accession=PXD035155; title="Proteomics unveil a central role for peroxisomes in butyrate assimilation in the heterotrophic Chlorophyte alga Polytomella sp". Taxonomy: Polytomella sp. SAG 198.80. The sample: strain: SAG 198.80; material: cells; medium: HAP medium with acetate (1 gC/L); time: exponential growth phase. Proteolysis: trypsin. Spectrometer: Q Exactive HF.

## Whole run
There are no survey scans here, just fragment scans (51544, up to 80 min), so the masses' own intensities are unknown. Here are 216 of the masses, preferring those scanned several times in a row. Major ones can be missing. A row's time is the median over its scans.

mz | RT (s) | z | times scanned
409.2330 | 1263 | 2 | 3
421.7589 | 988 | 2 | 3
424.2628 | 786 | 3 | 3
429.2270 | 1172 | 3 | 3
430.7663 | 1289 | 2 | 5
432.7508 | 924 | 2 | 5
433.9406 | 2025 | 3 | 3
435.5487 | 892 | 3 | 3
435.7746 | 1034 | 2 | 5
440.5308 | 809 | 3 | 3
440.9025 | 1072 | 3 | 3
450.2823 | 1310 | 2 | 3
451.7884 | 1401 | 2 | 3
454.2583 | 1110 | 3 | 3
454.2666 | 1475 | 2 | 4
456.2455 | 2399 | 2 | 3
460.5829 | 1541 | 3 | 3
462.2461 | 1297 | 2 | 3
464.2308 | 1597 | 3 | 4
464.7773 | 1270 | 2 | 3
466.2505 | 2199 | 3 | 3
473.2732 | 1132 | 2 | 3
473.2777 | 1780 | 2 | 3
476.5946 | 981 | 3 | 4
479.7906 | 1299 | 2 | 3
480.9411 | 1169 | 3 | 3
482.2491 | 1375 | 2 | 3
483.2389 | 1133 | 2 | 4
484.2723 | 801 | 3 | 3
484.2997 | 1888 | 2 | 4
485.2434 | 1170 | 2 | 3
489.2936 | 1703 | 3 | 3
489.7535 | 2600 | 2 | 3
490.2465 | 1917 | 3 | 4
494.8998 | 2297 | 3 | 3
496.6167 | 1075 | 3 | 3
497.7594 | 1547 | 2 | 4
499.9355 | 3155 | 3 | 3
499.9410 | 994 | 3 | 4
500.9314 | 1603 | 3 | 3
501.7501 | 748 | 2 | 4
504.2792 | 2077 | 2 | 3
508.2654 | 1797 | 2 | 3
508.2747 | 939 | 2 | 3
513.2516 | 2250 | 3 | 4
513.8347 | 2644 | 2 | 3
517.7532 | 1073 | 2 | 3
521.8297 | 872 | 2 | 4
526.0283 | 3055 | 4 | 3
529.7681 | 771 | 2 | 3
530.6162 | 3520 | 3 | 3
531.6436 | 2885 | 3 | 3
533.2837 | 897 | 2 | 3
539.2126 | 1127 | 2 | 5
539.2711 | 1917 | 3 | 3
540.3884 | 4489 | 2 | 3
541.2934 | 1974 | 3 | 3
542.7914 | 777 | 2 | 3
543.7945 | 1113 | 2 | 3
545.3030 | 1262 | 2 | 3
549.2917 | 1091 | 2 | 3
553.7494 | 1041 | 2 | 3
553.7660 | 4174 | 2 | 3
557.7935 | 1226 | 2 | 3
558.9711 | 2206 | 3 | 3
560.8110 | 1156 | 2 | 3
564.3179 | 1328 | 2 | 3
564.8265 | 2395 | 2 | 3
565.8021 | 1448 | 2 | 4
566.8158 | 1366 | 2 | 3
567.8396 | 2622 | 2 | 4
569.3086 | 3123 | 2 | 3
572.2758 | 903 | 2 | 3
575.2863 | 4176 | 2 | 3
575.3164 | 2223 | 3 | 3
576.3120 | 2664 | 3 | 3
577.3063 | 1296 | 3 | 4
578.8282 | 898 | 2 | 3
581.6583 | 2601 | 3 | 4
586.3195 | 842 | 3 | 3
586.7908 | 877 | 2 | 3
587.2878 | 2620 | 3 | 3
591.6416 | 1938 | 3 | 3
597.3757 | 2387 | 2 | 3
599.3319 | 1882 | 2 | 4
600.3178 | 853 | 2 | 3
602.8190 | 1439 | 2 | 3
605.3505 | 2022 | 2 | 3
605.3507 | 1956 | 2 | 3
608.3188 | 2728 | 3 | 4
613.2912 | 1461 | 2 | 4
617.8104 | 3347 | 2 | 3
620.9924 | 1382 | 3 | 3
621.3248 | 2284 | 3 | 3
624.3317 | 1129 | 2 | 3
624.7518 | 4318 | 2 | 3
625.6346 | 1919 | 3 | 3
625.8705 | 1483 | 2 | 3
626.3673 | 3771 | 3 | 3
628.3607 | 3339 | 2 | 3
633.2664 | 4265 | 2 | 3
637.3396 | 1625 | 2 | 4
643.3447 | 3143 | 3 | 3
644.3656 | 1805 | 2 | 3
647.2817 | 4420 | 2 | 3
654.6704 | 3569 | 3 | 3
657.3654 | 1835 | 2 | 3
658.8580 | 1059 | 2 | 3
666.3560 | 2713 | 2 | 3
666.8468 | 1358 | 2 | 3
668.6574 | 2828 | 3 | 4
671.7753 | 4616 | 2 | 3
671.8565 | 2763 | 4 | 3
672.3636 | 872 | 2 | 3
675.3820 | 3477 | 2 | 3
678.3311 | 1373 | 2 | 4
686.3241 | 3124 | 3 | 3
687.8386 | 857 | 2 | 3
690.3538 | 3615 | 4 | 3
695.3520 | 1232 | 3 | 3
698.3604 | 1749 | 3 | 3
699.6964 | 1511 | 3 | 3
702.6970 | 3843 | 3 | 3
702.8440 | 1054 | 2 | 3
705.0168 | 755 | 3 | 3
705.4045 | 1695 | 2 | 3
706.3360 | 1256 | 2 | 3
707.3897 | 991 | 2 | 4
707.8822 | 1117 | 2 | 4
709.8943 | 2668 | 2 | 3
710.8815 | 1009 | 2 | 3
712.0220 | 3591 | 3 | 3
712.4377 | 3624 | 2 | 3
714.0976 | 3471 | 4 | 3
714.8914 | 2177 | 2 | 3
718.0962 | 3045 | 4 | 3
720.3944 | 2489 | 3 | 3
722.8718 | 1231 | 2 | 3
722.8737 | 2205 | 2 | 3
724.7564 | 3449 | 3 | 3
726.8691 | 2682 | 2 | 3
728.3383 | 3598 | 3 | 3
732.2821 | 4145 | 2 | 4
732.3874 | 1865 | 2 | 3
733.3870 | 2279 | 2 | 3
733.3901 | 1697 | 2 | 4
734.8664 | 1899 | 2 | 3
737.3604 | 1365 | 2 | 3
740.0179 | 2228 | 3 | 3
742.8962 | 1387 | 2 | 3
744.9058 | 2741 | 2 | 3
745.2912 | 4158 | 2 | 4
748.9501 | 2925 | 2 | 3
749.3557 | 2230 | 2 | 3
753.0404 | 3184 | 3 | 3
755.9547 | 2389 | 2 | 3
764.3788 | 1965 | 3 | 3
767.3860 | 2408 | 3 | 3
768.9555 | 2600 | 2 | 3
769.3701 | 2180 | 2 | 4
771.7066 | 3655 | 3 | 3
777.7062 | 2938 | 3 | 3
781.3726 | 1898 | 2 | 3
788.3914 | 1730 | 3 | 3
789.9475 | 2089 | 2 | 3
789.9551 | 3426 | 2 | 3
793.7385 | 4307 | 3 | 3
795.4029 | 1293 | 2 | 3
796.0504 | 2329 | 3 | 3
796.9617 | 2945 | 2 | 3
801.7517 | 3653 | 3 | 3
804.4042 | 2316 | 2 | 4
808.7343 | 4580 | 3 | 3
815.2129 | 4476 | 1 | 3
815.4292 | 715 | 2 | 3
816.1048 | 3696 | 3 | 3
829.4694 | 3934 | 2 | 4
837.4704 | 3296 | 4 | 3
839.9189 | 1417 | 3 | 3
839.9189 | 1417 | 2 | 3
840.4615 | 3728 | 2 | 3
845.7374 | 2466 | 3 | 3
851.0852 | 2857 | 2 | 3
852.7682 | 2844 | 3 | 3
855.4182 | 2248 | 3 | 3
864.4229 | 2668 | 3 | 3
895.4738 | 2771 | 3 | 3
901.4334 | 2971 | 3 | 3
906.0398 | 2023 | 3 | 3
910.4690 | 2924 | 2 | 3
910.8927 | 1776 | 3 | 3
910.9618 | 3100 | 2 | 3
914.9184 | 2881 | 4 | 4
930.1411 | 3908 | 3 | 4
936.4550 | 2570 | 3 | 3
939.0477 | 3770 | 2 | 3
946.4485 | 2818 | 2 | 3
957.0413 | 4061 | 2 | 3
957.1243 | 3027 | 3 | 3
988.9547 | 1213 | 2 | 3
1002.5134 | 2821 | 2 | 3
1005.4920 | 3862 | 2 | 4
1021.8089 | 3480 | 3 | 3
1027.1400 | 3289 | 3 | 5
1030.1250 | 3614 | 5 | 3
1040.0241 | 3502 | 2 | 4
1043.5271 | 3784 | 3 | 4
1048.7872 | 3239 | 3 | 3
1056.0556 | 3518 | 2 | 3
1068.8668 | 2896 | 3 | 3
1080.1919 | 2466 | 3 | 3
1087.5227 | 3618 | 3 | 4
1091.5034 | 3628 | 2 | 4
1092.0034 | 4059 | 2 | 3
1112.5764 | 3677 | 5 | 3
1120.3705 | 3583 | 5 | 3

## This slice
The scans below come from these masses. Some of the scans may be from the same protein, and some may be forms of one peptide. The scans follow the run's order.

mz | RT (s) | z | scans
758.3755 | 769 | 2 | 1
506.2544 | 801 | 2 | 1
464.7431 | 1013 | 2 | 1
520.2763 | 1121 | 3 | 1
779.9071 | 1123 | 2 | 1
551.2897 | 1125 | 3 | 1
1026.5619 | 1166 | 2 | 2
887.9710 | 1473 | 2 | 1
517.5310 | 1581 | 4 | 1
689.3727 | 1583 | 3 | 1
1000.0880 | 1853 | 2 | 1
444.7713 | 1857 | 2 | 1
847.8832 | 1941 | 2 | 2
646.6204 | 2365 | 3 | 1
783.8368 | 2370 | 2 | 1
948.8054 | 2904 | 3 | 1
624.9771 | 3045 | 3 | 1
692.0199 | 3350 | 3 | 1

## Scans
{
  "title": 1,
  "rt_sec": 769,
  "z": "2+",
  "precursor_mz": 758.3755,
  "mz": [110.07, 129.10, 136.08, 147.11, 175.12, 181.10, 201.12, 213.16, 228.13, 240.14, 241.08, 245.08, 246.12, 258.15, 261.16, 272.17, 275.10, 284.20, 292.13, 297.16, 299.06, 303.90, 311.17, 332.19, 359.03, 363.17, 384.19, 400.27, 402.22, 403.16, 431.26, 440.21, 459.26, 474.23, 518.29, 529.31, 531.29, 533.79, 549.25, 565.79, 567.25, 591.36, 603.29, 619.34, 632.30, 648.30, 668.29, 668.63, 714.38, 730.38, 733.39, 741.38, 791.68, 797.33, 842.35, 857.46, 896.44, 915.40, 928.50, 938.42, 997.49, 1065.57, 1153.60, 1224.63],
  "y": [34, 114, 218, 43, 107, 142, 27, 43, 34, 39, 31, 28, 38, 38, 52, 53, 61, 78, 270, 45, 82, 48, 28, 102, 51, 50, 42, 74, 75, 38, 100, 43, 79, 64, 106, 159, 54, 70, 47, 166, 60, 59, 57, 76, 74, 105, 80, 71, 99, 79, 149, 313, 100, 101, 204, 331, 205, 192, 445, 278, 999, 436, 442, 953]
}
Possible peptides:
#1 YQAGVTYNTSVANK - very high, 99%
Protein: Uncharacterized protein (PPAR00522_LOCUS17673, A0A7S0VB51, Polytomella parva)
Ions assigned: y1-H2O (129.10), immonium Y (136.08), y1 (147.11), internal-VT (201.12), internal-AGV (228.13), internal-GVT-H2O (240.14), internal-GVT (258.15), y2 (261.16), b2-NH3 (275.10), b2 (292.13), y3 (332.19), b3 (363.17), b4-NH3 (403.16), y4 (431.26), y8-NH3++ (440.21), y5 (518.29), y6 (619.34), y7 (733.39), y8 (896.44), y9 (997.49), y11 (1153.60), y12 (1224.63)

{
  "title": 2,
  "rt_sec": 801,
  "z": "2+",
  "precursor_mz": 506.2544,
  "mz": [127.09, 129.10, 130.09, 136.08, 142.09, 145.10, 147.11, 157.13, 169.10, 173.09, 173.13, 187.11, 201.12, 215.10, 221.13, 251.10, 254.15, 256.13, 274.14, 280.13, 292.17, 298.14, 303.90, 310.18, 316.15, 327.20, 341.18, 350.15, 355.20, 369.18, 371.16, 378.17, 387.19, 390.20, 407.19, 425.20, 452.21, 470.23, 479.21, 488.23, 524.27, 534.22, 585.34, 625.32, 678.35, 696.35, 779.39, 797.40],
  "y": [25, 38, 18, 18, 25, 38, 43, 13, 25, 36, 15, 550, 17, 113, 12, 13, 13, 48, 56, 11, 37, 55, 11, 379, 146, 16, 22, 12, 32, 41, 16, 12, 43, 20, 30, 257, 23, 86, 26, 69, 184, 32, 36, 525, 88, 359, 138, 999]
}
Possible peptides:
#1 DVTATVDYK - very high, 99%
Protein: Uncharacterized protein (PPAR00522_LOCUS17673, A0A7S0VB51, Polytomella parva)
Ions assigned: y1-H2O (129.10), y1-NH3 (130.09), immonium Y (136.08), internal-TA-CO (145.10), y1 (147.11), internal-TA (173.09), internal-VT-CO (173.13), a2 (187.11), internal-VT (201.12), b2 (215.10), internal-TAT-H2O (256.13), internal-TAT (274.14), y2-H2O (292.17), b3-H2O (298.14), y2 (310.18), b3 (316.15), b4-H2O (369.18), internal-VDY (378.17), b4 (387.19), y7-H2O++ (390.20), y3-H2O (407.19), y3 (425.20), b5-H2O (470.23), internal-TVDY (479.21), b5 (488.23), y4 (524.27), y5 (625.32), y6-H2O (678.35), y6 (696.35), y7-H2O (779.39), y7 (797.40)

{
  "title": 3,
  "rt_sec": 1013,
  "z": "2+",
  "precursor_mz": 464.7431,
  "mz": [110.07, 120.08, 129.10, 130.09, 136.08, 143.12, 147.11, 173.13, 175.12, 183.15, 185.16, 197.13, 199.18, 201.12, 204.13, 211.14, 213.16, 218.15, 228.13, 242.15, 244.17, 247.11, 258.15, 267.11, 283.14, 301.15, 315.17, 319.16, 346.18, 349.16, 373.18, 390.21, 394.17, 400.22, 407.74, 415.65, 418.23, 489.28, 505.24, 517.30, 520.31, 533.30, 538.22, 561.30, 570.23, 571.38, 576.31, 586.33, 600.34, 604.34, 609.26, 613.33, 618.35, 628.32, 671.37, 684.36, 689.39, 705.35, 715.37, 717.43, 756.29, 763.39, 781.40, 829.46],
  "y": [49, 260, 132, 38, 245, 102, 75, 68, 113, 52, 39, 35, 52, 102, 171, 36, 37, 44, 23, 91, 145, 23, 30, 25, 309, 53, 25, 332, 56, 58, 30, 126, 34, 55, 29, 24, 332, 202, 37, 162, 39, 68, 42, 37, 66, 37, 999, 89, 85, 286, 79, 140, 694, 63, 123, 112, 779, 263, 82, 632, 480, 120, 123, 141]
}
Possible peptides:
#1 FYTVVN[Deamidated]GK - very high, 99%
Protein: Limiting CO2-inducible protein B/C beta carbonyic anhydrase domain-containing protein (PPAR00522_LOCUS7207, A0A7S0YBD0, Polytomella parva)
Ions assigned: immonium F (120.08), y1-H2O (129.10), y1-NH3 (130.09), immonium Y (136.08), y1 (147.11), y2 (204.13), a2 (283.14), y3 (319.16), b3-H2O (394.17), y4-H2O (400.22), y4 (418.23), y5 (517.30), y6-H2O (600.34), y6 (618.35), y7-H2O (763.39), y7 (781.40)

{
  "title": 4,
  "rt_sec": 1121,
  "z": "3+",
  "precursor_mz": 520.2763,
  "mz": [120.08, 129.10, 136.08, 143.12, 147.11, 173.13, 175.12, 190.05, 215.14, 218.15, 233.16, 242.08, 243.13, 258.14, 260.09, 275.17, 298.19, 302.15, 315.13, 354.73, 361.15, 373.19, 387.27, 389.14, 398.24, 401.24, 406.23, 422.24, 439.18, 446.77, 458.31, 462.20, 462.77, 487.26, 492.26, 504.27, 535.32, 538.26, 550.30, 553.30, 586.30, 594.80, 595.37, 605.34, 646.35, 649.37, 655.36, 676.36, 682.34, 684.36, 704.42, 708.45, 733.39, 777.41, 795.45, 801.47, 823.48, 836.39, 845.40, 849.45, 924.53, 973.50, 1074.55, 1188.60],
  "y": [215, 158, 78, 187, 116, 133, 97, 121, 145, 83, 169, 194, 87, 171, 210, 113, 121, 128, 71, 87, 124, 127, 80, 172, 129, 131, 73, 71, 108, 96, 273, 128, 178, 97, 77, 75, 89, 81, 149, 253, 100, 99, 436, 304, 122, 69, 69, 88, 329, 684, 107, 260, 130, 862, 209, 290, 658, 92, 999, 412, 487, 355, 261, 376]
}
Possible peptides:
#1 GLTVNTKYEFSTAK - very high, 99%
Protein: Uncharacterized protein (PPAR00522_LOCUS17673, A0A7S0VB51, Polytomella parva)
Ions assigned: immonium F (120.08), y1-H2O (129.10), immonium Y (136.08), a2 (143.12), y1 (147.11), y2 (218.15), y4 (406.23), y8++ (487.26), y5 (553.30), y10++ (594.80), y6 (682.34), y7 (845.40), y8 (973.50), y9 (1074.55), y10 (1188.60)

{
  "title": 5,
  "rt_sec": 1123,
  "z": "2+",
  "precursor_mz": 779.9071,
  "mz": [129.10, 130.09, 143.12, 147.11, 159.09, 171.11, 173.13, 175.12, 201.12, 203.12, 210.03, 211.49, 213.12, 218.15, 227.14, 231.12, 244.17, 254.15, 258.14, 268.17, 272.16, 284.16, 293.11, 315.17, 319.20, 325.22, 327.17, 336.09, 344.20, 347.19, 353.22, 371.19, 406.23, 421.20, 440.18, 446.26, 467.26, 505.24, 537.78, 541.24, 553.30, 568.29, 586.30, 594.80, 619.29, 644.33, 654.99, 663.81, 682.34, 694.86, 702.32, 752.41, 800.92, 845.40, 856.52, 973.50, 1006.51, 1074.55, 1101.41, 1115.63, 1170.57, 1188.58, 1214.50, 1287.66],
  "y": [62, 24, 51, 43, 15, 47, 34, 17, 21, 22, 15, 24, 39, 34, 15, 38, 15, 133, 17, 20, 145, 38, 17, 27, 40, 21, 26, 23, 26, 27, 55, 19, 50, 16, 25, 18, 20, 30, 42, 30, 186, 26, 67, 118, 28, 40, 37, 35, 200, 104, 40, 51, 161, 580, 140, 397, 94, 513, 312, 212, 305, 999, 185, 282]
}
Same neutral mass as scan 4, at another charge and at about the same time. The peaks in common include that scan's y4, y5, y6, y7, y8, y9, y10 and y10++.
Possible peptides:
#1 GLTVNTKYEFSTAK - very high, 99%
Protein: Uncharacterized protein (PPAR00522_LOCUS17673, A0A7S0VB51, Polytomella parva)
Ions assigned: y1-H2O (129.10), y1-NH3 (130.09), a2 (143.12), y1 (147.11), b2 (171.11), y2-NH3 (201.12), y2 (218.15), a3 (244.17), b3-H2O (254.15), b3 (272.16), internal-YE (293.11), internal-TVN (315.17), y3 (319.20), b4-H2O (353.22), y4 (406.23), internal-YEF (440.18), b5-H2O (467.26), y9++ (537.78), y5 (553.30), b10-H2O++ (568.29), y10++ (594.80), y11++ (644.33), y6 (682.34), y12++ (694.86), y7 (845.40), y8 (973.50), b9 (1006.51), y9 (1074.55), y10-H2O (1170.57), y10 (1188.58), y11 (1287.66)

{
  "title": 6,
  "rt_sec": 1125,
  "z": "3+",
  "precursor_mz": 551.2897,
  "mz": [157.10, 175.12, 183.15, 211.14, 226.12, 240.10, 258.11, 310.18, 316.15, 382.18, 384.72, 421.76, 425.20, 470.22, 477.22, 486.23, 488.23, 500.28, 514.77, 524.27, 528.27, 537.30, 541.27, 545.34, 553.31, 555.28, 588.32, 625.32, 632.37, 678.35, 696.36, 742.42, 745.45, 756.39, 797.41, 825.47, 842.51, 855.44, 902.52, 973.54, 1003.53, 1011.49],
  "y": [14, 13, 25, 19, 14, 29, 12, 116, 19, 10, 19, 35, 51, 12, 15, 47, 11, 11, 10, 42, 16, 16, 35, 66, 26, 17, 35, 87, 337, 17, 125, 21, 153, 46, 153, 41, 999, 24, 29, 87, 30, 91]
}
Relative to scan 2, this peptide measures about 640.35 Da heavier. Shared peaks include scan 2's y2, y3, y4, y5, y6 and y7. Shifted by that mass: that scan's b2 to 855.44 (b8 here).
Possible peptides:
#1 SPQSLKDVTATVDYK - very high, 99%
Protein: Uncharacterized protein (PPAR00522_LOCUS17673, A0A7S0VB51, Polytomella parva)
Ions assigned: a2 (157.10), y2 (310.18), internal-DVT (316.15), b4-H2O (382.18), y3 (425.20), y4 (524.27), y5 (625.32), y6-H2O (678.35), y6 (696.36), b7 (756.39), y7 (797.41), b8 (855.44), y9 (1011.49)

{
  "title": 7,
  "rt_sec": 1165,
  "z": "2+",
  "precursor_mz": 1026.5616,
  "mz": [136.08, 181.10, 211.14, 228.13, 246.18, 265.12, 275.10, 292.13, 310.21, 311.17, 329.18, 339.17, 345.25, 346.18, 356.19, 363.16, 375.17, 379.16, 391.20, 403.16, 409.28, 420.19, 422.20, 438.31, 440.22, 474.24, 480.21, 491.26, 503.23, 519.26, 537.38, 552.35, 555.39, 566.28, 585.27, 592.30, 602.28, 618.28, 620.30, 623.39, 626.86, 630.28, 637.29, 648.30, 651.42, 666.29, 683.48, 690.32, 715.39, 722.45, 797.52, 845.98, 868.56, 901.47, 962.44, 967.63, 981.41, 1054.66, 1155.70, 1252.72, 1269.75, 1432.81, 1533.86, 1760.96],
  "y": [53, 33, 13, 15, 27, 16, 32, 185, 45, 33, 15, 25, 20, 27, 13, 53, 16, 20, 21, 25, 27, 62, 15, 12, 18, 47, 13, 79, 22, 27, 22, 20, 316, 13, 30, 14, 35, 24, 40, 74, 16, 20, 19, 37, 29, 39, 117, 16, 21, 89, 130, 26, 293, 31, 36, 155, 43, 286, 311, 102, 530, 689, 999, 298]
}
Compared with scan 1, this peptide measures about 536.37 Da heavier. Recurring here: scan 1's b2 and b3. Shifted by that mass: that scan's y1 to 683.48 (y6 here), y2 to 797.52 (y7 here), y3 to 868.56 (y8 here), y4 to 967.63 (y9 here), y5 to 1054.66 (y10 here).
Possible peptides:
#1 YQAGVTYNTSVANKPLVVK - very high, 99%
Protein: Uncharacterized protein (PPAR00522_LOCUS17673, A0A7S0VB51, Polytomella parva)
Ions assigned: immonium Y (136.08), internal-PL (211.14), internal-AGV (228.13), y2 (246.18), internal-TY (265.12), b2-NH3 (275.10), b2 (292.13), internal-PLV (310.21), internal-AGVT (329.18), y3 (345.25), internal-QAGV (356.19), b3 (363.16), internal-TYN (379.16), b4-NH3 (403.16), internal-PLVV (409.28), b4 (420.19), internal-KPLV (438.31), internal-TYNT (480.21), a5 (491.26), b5 (519.26), y5 (555.39), b6 (620.30), y6 (683.48), y7 (797.52), y8 (868.56), y9 (967.63), y10 (1054.66), y11 (1155.70), y12-NH3 (1252.72), y12 (1269.75), y13 (1432.81), y14 (1533.86)

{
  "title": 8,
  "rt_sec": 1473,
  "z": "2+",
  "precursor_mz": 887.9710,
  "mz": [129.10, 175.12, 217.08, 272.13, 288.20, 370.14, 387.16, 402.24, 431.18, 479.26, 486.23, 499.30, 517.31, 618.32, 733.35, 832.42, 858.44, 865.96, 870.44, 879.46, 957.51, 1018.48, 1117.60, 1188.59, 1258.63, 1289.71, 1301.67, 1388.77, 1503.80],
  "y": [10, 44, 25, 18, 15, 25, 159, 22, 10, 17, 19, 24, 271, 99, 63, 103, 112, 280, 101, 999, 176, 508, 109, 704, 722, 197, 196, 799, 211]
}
Possible peptides:
#1 RDDVTASLVVSDQTLR - very high, 99%
Protein: Uncharacterized protein (PPAR00522_LOCUS17673, A0A7S0VB51, Polytomella parva)
Ions assigned: y1 (175.12), b2 (272.13), y2 (288.20), b3-NH3 (370.14), b3 (387.16), internal-DDVT (431.18), b9++ (479.26), b4 (486.23), y4-H2O (499.30), y4 (517.31), b8 (858.44), p-NH3++ (879.46), b9 (957.51), b12 (1258.63), y12 (1289.71), y13 (1388.77), y14 (1503.80)

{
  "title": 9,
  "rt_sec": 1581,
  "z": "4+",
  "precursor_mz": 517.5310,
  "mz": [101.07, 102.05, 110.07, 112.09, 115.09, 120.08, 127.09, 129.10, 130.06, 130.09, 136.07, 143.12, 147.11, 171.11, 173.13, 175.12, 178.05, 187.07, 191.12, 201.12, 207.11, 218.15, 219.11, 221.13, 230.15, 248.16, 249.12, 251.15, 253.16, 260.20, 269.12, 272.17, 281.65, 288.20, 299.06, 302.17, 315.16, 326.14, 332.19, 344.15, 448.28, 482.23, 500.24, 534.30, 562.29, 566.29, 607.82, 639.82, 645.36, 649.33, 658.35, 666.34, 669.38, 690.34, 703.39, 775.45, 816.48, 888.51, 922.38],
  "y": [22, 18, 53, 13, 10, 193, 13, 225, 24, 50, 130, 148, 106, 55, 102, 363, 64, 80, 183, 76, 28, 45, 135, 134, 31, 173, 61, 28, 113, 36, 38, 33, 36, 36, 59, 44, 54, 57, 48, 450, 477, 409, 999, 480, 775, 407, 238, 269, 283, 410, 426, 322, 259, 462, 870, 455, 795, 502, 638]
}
Possible peptides:
#1 IRYESQDASKLDLVSLTK at M+1 - high, 85%
Protein: Limiting CO2-inducible protein B/C beta carbonyic anhydrase domain-containing protein (PPAR00522_LOCUS7207, A0A7S0YBD0, Polytomella parva)
Ions assigned: immonium Q (101.07), immonium E (102.05), immonium R-NH3 (112.09), b2-NH3++ (127.09), y1-H2O (129.10), y1-NH3 (130.09), immonium Y (136.07), y1 (147.11), y2-H2O (230.15), y2 (248.16), b2-NH3 (253.16), b4++ (281.65), internal-SLT (302.17), y4 (448.28), b8++ (482.23), a4 (534.30), b4 (562.29), y12++ (645.36), b5 (649.33), y7 (775.45)

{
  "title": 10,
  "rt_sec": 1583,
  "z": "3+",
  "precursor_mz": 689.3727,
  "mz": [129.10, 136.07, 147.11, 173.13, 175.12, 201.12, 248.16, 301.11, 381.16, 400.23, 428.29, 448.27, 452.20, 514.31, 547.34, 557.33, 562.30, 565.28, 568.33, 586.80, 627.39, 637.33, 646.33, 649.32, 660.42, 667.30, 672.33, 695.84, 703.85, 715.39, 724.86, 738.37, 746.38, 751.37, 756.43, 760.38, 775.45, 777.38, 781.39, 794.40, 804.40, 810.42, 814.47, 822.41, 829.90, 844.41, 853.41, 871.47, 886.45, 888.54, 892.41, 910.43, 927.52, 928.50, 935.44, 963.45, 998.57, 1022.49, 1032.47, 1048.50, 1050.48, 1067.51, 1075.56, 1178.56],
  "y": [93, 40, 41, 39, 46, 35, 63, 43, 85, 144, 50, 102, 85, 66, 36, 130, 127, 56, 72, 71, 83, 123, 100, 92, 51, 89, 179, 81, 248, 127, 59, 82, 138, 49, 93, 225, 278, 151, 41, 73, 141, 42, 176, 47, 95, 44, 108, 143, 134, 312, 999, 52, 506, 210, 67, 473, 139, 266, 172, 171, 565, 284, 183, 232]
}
Possible peptides:
#1 IRYESQDASKLDLVSLTK - very high, 99%
Protein: Limiting CO2-inducible protein B/C beta carbonyic anhydrase domain-containing protein (PPAR00522_LOCUS7207, A0A7S0YBD0, Polytomella parva)
Ions assigned: y1-H2O (129.10), immonium Y (136.07), y1 (147.11), internal-SL-CO (173.13), internal-SL (201.12), y2 (248.16), y4 (448.27), y5 (547.34), b4 (562.30), b11-H2O++ (637.33), b11++ (646.33), b5 (649.32), y6 (660.42), b12++ (703.85), b13++ (760.38), y7 (775.45), b6 (777.38), y8 (888.54), b7 (892.41), b8 (963.45), a9 (1022.49), b9-H2O (1032.47), b9 (1050.48), b10 (1178.56)
Another precursor seems to contribute: GWHAIVSAPELAK, charge 2, m/z 689.87; its peaks: b3 (381.16), b4 (452.20), y5 (557.33), b5 (565.28), y8 (814.47)

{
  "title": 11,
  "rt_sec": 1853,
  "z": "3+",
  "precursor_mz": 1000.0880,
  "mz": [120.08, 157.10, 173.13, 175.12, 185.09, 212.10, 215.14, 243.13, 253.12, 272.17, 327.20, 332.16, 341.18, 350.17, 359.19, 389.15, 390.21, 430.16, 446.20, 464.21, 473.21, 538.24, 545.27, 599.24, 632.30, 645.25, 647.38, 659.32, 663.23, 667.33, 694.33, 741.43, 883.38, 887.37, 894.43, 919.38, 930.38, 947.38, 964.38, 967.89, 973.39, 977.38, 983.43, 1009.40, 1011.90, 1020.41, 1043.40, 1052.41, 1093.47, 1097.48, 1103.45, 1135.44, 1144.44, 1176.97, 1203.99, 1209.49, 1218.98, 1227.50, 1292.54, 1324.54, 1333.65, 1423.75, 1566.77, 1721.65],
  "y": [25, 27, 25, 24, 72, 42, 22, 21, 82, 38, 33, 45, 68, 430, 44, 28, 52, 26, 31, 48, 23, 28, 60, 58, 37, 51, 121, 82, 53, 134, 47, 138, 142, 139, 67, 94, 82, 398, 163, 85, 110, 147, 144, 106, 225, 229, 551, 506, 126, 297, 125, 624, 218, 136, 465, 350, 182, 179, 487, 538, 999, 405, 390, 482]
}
Possible peptides:
#1 EM[Oxidation]DRDVNAPNMETSDHSASPSFVNPSF at M+1 - high, 90%
Protein: Limiting CO2-inducible protein B/C beta carbonyic anhydrase domain-containing protein (PPAR00522_LOCUS7207, A0A7S0YBD0, Polytomella parva)
Ions assigned: immonium F (120.08), internal-SP-CO (157.10), internal-SP (185.09), internal-PN (212.10), y2 (253.12), y3-H2O (332.16), y3 (350.17), b7-NH3++ (430.16), y4-H2O (446.20), y4 (464.21), y5-H2O (545.27), b5-CH4SO (599.24), b11++ (645.25), b5 (663.23), b8-CH4SO (883.38), y8 (894.43), b8 (947.38), b17-H2O++ (964.38), b17++ (973.39), b19-H2O++ (1043.40), b19++ (1052.41), b21-H2O++ (1135.44), b21++ (1144.44), b22-NH3++ (1209.49), b24++ (1324.54), b15 (1721.65)

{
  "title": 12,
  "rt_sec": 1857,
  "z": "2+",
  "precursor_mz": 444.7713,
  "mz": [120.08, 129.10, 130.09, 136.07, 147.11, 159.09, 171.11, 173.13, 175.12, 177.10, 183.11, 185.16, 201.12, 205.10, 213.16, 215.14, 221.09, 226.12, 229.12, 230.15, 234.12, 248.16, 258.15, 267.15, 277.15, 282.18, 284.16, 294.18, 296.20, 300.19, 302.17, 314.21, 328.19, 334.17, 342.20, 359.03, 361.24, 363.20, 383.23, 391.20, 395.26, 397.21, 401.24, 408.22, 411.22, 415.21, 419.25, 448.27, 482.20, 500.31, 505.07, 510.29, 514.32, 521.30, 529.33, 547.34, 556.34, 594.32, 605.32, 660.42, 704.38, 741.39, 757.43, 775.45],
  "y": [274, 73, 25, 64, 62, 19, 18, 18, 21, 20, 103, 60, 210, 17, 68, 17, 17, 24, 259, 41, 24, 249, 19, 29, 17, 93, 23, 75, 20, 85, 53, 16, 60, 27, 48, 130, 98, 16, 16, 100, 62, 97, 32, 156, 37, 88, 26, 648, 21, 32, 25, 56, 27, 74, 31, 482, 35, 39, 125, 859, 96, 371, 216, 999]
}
Against scan 10, this peptide measures about 1177.57 Da lighter. The peaks in common include that scan's y1, y2, y4, y5, y6 and y7.
Possible peptides:
#1 LDLVSLTK - very high, 99%
Protein: Limiting CO2-inducible protein B/C beta carbonyic anhydrase domain-containing protein (PPAR00522_LOCUS7207, A0A7S0YBD0, Polytomella parva)
Ions assigned: y1-H2O (129.10), y1-NH3 (130.09), y1 (147.11), internal-LV-CO (185.16), a2 (201.12), internal-LV (213.16), internal-LT (215.14), b2 (229.12), y2-H2O (230.15), y2 (248.16), internal-LVS-H2O (282.18), internal-SLT-H2O (284.16), internal-LVS (300.19), internal-SLT (302.17), a3 (314.21), internal-DLV (328.19), b3 (342.20), y3 (361.24), internal-VSLT (401.24), internal-DLVS (415.21), y4 (448.27), b5-H2O (510.29), y5-H2O (529.33), y5 (547.34), y6 (660.42), y7-H2O (757.43), y7 (775.45)

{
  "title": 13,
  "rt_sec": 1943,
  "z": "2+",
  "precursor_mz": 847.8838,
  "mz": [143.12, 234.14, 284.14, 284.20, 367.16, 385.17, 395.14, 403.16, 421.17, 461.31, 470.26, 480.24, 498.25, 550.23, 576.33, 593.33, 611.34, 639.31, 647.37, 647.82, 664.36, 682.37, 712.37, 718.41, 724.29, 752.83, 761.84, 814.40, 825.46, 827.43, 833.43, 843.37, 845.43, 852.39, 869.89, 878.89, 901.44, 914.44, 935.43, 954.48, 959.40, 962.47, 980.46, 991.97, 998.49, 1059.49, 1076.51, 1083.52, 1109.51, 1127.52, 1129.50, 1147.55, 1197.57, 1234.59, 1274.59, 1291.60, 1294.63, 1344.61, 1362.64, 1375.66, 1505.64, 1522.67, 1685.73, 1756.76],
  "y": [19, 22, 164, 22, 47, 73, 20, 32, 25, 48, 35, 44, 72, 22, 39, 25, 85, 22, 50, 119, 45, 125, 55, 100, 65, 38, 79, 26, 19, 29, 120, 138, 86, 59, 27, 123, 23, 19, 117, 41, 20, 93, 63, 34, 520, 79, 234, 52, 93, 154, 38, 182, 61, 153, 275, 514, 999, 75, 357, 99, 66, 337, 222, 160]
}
Possible peptides:
#1 DGFTFEPSYNFDKK - high, 90%
Protein: Uncharacterized protein (PPAR00522_LOCUS17673, A0A7S0VB51, Polytomella parva)
Ions assigned: b4-H2O (403.16), b4 (421.17), b5-H2O (550.23), y6 (814.40), y7 (901.44), y8-H2O (980.46), y8 (998.49), y9-H2O (1109.51), y9 (1127.52), y10 (1274.59), y11 (1375.66)

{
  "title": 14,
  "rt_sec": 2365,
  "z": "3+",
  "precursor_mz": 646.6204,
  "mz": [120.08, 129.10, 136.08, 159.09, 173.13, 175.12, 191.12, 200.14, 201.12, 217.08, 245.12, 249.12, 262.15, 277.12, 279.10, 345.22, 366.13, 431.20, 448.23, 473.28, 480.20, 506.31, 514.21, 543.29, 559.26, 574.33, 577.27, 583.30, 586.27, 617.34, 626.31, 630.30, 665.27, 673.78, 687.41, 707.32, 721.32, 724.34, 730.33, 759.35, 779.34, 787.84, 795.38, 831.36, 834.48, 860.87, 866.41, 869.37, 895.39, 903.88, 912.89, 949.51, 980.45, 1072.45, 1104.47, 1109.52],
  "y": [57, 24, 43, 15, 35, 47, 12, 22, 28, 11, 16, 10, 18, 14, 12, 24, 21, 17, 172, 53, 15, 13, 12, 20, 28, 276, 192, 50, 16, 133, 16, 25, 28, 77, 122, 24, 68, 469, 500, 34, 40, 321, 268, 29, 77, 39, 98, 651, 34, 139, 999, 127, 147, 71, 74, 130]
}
Possible peptides:
#1 LSYDLQSENAAFEWSR with a sodium ion in place of a proton (+21.982 Da); the site is not settled - high, 90%
Protein: Uncharacterized protein (PPAR00522_LOCUS17673, A0A7S0VB51, Polytomella parva)
Ions assigned: immonium F (120.08), immonium Y (136.08), immonium W (159.09), a2 (173.13), y1 (175.12), b2 (201.12), y2-NH3 (245.12), internal-FE-CO (249.12), y2 (262.15), internal-FE (277.12), internal-YD (279.10), internal-SYD (366.13), y3-NH3 (431.20), y3 (448.23), internal-LQSE[Cation:Na] (480.20), y4-H2O (559.26), y4 (577.27), y11-NH3++ (665.27), y11++ (673.78), y12-H2O++ (721.32), y5 (724.34), y12++ (730.33), y13++ (787.84), y6 (795.38), y14-NH3++ (860.87), y7 (866.41), y14++ (869.37), y15-H2O++ (903.88), y15++ (912.89), y8 (980.45), b9 (1072.45)

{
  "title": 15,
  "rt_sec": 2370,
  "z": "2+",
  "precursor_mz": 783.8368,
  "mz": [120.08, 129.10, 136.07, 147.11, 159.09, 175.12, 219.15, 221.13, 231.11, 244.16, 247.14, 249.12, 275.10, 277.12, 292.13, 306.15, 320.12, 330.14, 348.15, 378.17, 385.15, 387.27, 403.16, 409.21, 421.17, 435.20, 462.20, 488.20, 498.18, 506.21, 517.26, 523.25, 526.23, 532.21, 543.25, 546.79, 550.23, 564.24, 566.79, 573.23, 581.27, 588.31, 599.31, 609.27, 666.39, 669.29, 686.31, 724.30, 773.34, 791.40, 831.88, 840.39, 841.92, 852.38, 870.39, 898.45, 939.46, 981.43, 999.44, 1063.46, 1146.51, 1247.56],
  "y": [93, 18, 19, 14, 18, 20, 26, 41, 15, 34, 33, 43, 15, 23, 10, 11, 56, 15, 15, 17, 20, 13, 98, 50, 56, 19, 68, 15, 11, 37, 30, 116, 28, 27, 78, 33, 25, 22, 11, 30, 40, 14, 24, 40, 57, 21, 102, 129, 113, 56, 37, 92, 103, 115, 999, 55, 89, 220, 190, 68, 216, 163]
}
Compared with scan 13, the neutral mass is about 128.09 Da lighter. Recurring here: that scan's b4. Moved by the same mass: scan 13's y6 to 686.31 (y5 here), y7 to 773.34 (y6 here), y8 to 870.39 (y7 here), y9 to 999.44 (y8 here), y10 to 1146.51 (y9 here).
Possible peptides:
#1 DGFTFEPSYNFDK - very high, 99%
Protein: Uncharacterized protein (PPAR00522_LOCUS17673, A0A7S0VB51, Polytomella parva)
Ions assigned: immonium F (120.08), y1-H2O (129.10), immonium Y (136.07), y1 (147.11), internal-FT-CO (221.13), internal-FT-H2O (231.11), internal-FT (249.12), internal-FE (277.12), a3 (292.13), internal-GFT (306.15), b3 (320.12), internal-PSY-H2O (330.14), internal-PSY (348.15), y6-H2O++ (378.17), b4-H2O (403.16), y3 (409.21), b4 (421.17), internal-PSYN (462.20), y4 (523.25), b5-H2O (550.23), internal-PSYNF (609.27), y5-NH3 (669.29), y5 (686.31), y6 (773.34), y7-H2O (852.38), y7 (870.39), y8-H2O (981.43), y8 (999.44), y9 (1146.51), y10 (1247.56)

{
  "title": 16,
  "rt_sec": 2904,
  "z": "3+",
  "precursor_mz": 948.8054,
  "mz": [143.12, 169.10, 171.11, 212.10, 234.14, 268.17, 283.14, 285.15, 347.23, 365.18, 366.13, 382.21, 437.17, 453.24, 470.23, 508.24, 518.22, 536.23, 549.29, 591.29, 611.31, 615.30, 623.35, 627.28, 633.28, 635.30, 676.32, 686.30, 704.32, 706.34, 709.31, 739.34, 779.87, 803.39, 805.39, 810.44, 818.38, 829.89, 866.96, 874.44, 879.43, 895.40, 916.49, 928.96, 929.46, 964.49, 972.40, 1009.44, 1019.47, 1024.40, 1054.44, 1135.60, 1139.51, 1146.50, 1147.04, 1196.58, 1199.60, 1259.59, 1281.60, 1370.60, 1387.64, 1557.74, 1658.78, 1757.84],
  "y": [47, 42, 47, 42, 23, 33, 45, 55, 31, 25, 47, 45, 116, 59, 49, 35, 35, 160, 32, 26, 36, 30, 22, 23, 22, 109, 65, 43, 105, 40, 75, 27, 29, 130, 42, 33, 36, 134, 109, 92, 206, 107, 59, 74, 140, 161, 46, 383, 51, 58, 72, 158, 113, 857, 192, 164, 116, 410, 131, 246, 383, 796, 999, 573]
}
Possible peptides:
#1 AVNPAVSDYAVVTGIQIHNWC[Carbamidomethyl]SDLSK - very high, 99%
Protein: Limiting CO2-inducible protein B/C beta carbonyic anhydrase domain-containing protein (PPAR00522_LOCUS7207, A0A7S0YBD0, Polytomella parva)
Ions assigned: a2 (143.12), internal-PA (169.10), b2 (171.11), internal-NP (212.10), y2 (234.14), internal-PAV (268.17), internal-NPA (283.14), b3 (285.15), y3 (347.23), b4-NH3 (365.18), internal-SDY (366.13), b4 (382.21), internal-SDYA (437.17), b5 (453.24), internal-PAVSD (470.23), y5 (549.29), y6 (709.31), y14++ (829.89), y15++ (879.43), y7 (895.40), y16++ (928.96), y16++ 13C (929.46), y17++ (964.49), y8 (1009.44), y9 (1146.50), y20++ (1147.04), y21++ (1196.58), y10 (1259.59), y11-NH3 (1370.60), y11 (1387.64), y13 (1557.74), y14 (1658.78), y15 (1757.84)

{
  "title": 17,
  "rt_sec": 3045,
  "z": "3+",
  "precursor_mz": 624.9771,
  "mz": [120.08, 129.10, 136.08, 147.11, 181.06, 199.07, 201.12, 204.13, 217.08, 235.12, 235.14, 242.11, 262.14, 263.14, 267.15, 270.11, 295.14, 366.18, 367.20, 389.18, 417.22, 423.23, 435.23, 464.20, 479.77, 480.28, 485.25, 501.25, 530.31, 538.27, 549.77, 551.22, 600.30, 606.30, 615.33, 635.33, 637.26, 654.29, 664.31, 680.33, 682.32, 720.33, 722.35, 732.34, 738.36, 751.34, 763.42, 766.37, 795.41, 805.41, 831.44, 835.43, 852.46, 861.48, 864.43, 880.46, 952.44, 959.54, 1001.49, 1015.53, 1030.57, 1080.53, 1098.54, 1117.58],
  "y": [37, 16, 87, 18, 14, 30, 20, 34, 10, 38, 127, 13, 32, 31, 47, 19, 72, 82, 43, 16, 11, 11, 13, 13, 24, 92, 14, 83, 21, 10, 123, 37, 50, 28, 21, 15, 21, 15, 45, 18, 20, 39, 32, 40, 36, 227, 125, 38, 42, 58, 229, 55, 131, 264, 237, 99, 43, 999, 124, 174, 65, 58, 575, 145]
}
Possible peptides:
#1 YVFFAFPHISISSDDK - very high, 99%
Protein: Limiting CO2-inducible protein B/C beta carbonyic anhydrase domain-containing protein (PPAR00522_LOCUS7207, A0A7S0YBD0, Polytomella parva)
Ions assigned: immonium F (120.08), y1-H2O (129.10), immonium Y (136.08), y1 (147.11), a2 (235.14), y2 (262.14), b2 (263.14), internal-FFA (366.18), internal-PHIS (435.23), y4 (464.20), y9++ (501.25), y10++ (549.77), y5 (551.22), y6 (664.31), y7 (751.34), y8 (864.43), y9 (1001.49), y10-H2O (1080.53), y10 (1098.54)

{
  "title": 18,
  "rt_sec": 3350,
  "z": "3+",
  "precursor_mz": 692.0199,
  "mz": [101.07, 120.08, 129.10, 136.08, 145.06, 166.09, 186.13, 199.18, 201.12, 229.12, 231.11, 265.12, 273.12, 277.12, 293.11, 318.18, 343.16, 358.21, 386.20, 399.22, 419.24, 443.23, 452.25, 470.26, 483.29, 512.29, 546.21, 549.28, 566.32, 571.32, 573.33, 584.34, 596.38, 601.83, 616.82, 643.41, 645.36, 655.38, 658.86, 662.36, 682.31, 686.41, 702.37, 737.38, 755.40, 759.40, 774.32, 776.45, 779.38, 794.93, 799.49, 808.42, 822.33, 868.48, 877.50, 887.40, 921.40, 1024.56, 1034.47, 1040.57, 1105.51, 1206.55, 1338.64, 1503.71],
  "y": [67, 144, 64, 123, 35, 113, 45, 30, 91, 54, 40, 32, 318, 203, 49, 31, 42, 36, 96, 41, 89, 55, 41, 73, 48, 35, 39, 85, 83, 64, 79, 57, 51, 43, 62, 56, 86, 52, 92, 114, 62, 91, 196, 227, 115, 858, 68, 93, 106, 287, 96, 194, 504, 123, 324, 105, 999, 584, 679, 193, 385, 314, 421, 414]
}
Possible peptides:
#1 SGQIGKPSITALVENVYEF + a sodium ion in place of a proton (+21.982 Da) (site open) - high, 90%
Protein: Uncharacterized protein (PPAR00522_LOCUS17673, A0A7S0VB51, Polytomella parva)
Ions assigned: immonium Q (101.07), immonium F (120.08), immonium Y (136.08), b2 (145.06), y1 (166.09), internal-SI (201.12), internal-YE-CO (265.12), b3 (273.12), y2-H2O (277.12), internal-YE (293.11), a4 (358.21), b4 (386.20), internal-PSIT (399.22), b5 (443.23), internal-PSITA (470.26), b11-NH3++ (512.29), b6 (571.32), b14++ (702.37), b8 (755.40), b15++ (759.40), y6 (822.33), b9 (868.48), y7 (921.40), y8 (1034.47), b11 (1040.57), y9 (1105.51), y10 (1206.55), y13 (1503.71)

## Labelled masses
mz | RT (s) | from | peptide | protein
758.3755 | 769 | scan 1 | YQAGVTYNTSVANK | Uncharacterized protein (A0A7S0VB51)
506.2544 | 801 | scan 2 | DVTATVDYK | Uncharacterized protein (A0A7S0VB51)
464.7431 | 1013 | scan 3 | FYTVVN[Deamidated]GK | Limiting CO2-inducible protein B/C beta carbonyic anhydrase domain-containing protein (A0A7S0YBD0)
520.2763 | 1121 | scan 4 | GLTVNTKYEFSTAK | Uncharacterized protein (A0A7S0VB51)
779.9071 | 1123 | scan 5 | GLTVNTKYEFSTAK | Uncharacterized protein (A0A7S0VB51)
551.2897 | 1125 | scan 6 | SPQSLKDVTATVDYK | Uncharacterized protein (A0A7S0VB51)
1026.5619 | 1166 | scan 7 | YQAGVTYNTSVANKPLVVK | Uncharacterized protein (A0A7S0VB51)
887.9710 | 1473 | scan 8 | RDDVTASLVVSDQTLR | Uncharacterized protein (A0A7S0VB51)
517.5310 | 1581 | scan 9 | IRYESQDASKLDLVSLTK at M+1 | Limiting CO2-inducible protein B/C beta carbonyic anhydrase domain-containing protein (A0A7S0YBD0)
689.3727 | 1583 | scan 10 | IRYESQDASKLDLVSLTK | Limiting CO2-inducible protein B/C beta carbonyic anhydrase domain-containing protein (A0A7S0YBD0)
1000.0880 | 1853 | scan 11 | EM[Oxidation]DRDVNAPNMETSDHSASPSFVNPSF at M+1 | Limiting CO2-inducible protein B/C beta carbonyic anhydrase domain-containing protein (A0A7S0YBD0)
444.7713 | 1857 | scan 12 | LDLVSLTK | Limiting CO2-inducible protein B/C beta carbonyic anhydrase domain-containing protein (A0A7S0YBD0)
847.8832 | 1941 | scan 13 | DGFTFEPSYNFDKK | Uncharacterized protein (A0A7S0VB51)
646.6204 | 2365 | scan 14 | LSYDLQSENAAFEWSR with a sodium ion in place of a proton (+21.982 Da); the site is not settled | Uncharacterized protein (A0A7S0VB51)
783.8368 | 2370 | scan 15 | DGFTFEPSYNFDK | Uncharacterized protein (A0A7S0VB51)
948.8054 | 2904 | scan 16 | AVNPAVSDYAVVTGIQIHNWC[Carbamidomethyl]SDLSK | Limiting CO2-inducible protein B/C beta carbonyic anhydrase domain-containing protein (A0A7S0YBD0)
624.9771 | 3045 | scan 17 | YVFFAFPHISISSDDK | Limiting CO2-inducible protein B/C beta carbonyic anhydrase domain-containing protein (A0A7S0YBD0)
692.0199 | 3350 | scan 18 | SGQIGKPSITALVENVYEF with a sodium ion in place of a proton (+21.982 Da); the site is not settled | Uncharacterized protein (A0A7S0VB51)

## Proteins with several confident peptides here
- Scans 1, 2, 4, 5, 6, 7, 8, 13, 14, 15 and 18: 10 peptides of Uncharacterized protein (PPAR00522_LOCUS17673, A0A7S0VB51, Polytomella parva). These scans cover residues 38-68, 74-106, 149-162, 179-194 and 208-226 of its 226 residues.
- Scans 3, 9, 10, 11, 12, 16 and 17: 6 peptides of Limiting CO2-inducible protein B/C beta carbonyic anhydrase domain-containing protein (PPAR00522_LOCUS7207, A0A7S0YBD0, Polytomella parva). These scans cover residues 156-171, 239-256, 273-298, 312-319 and 429-455 of its 455 residues.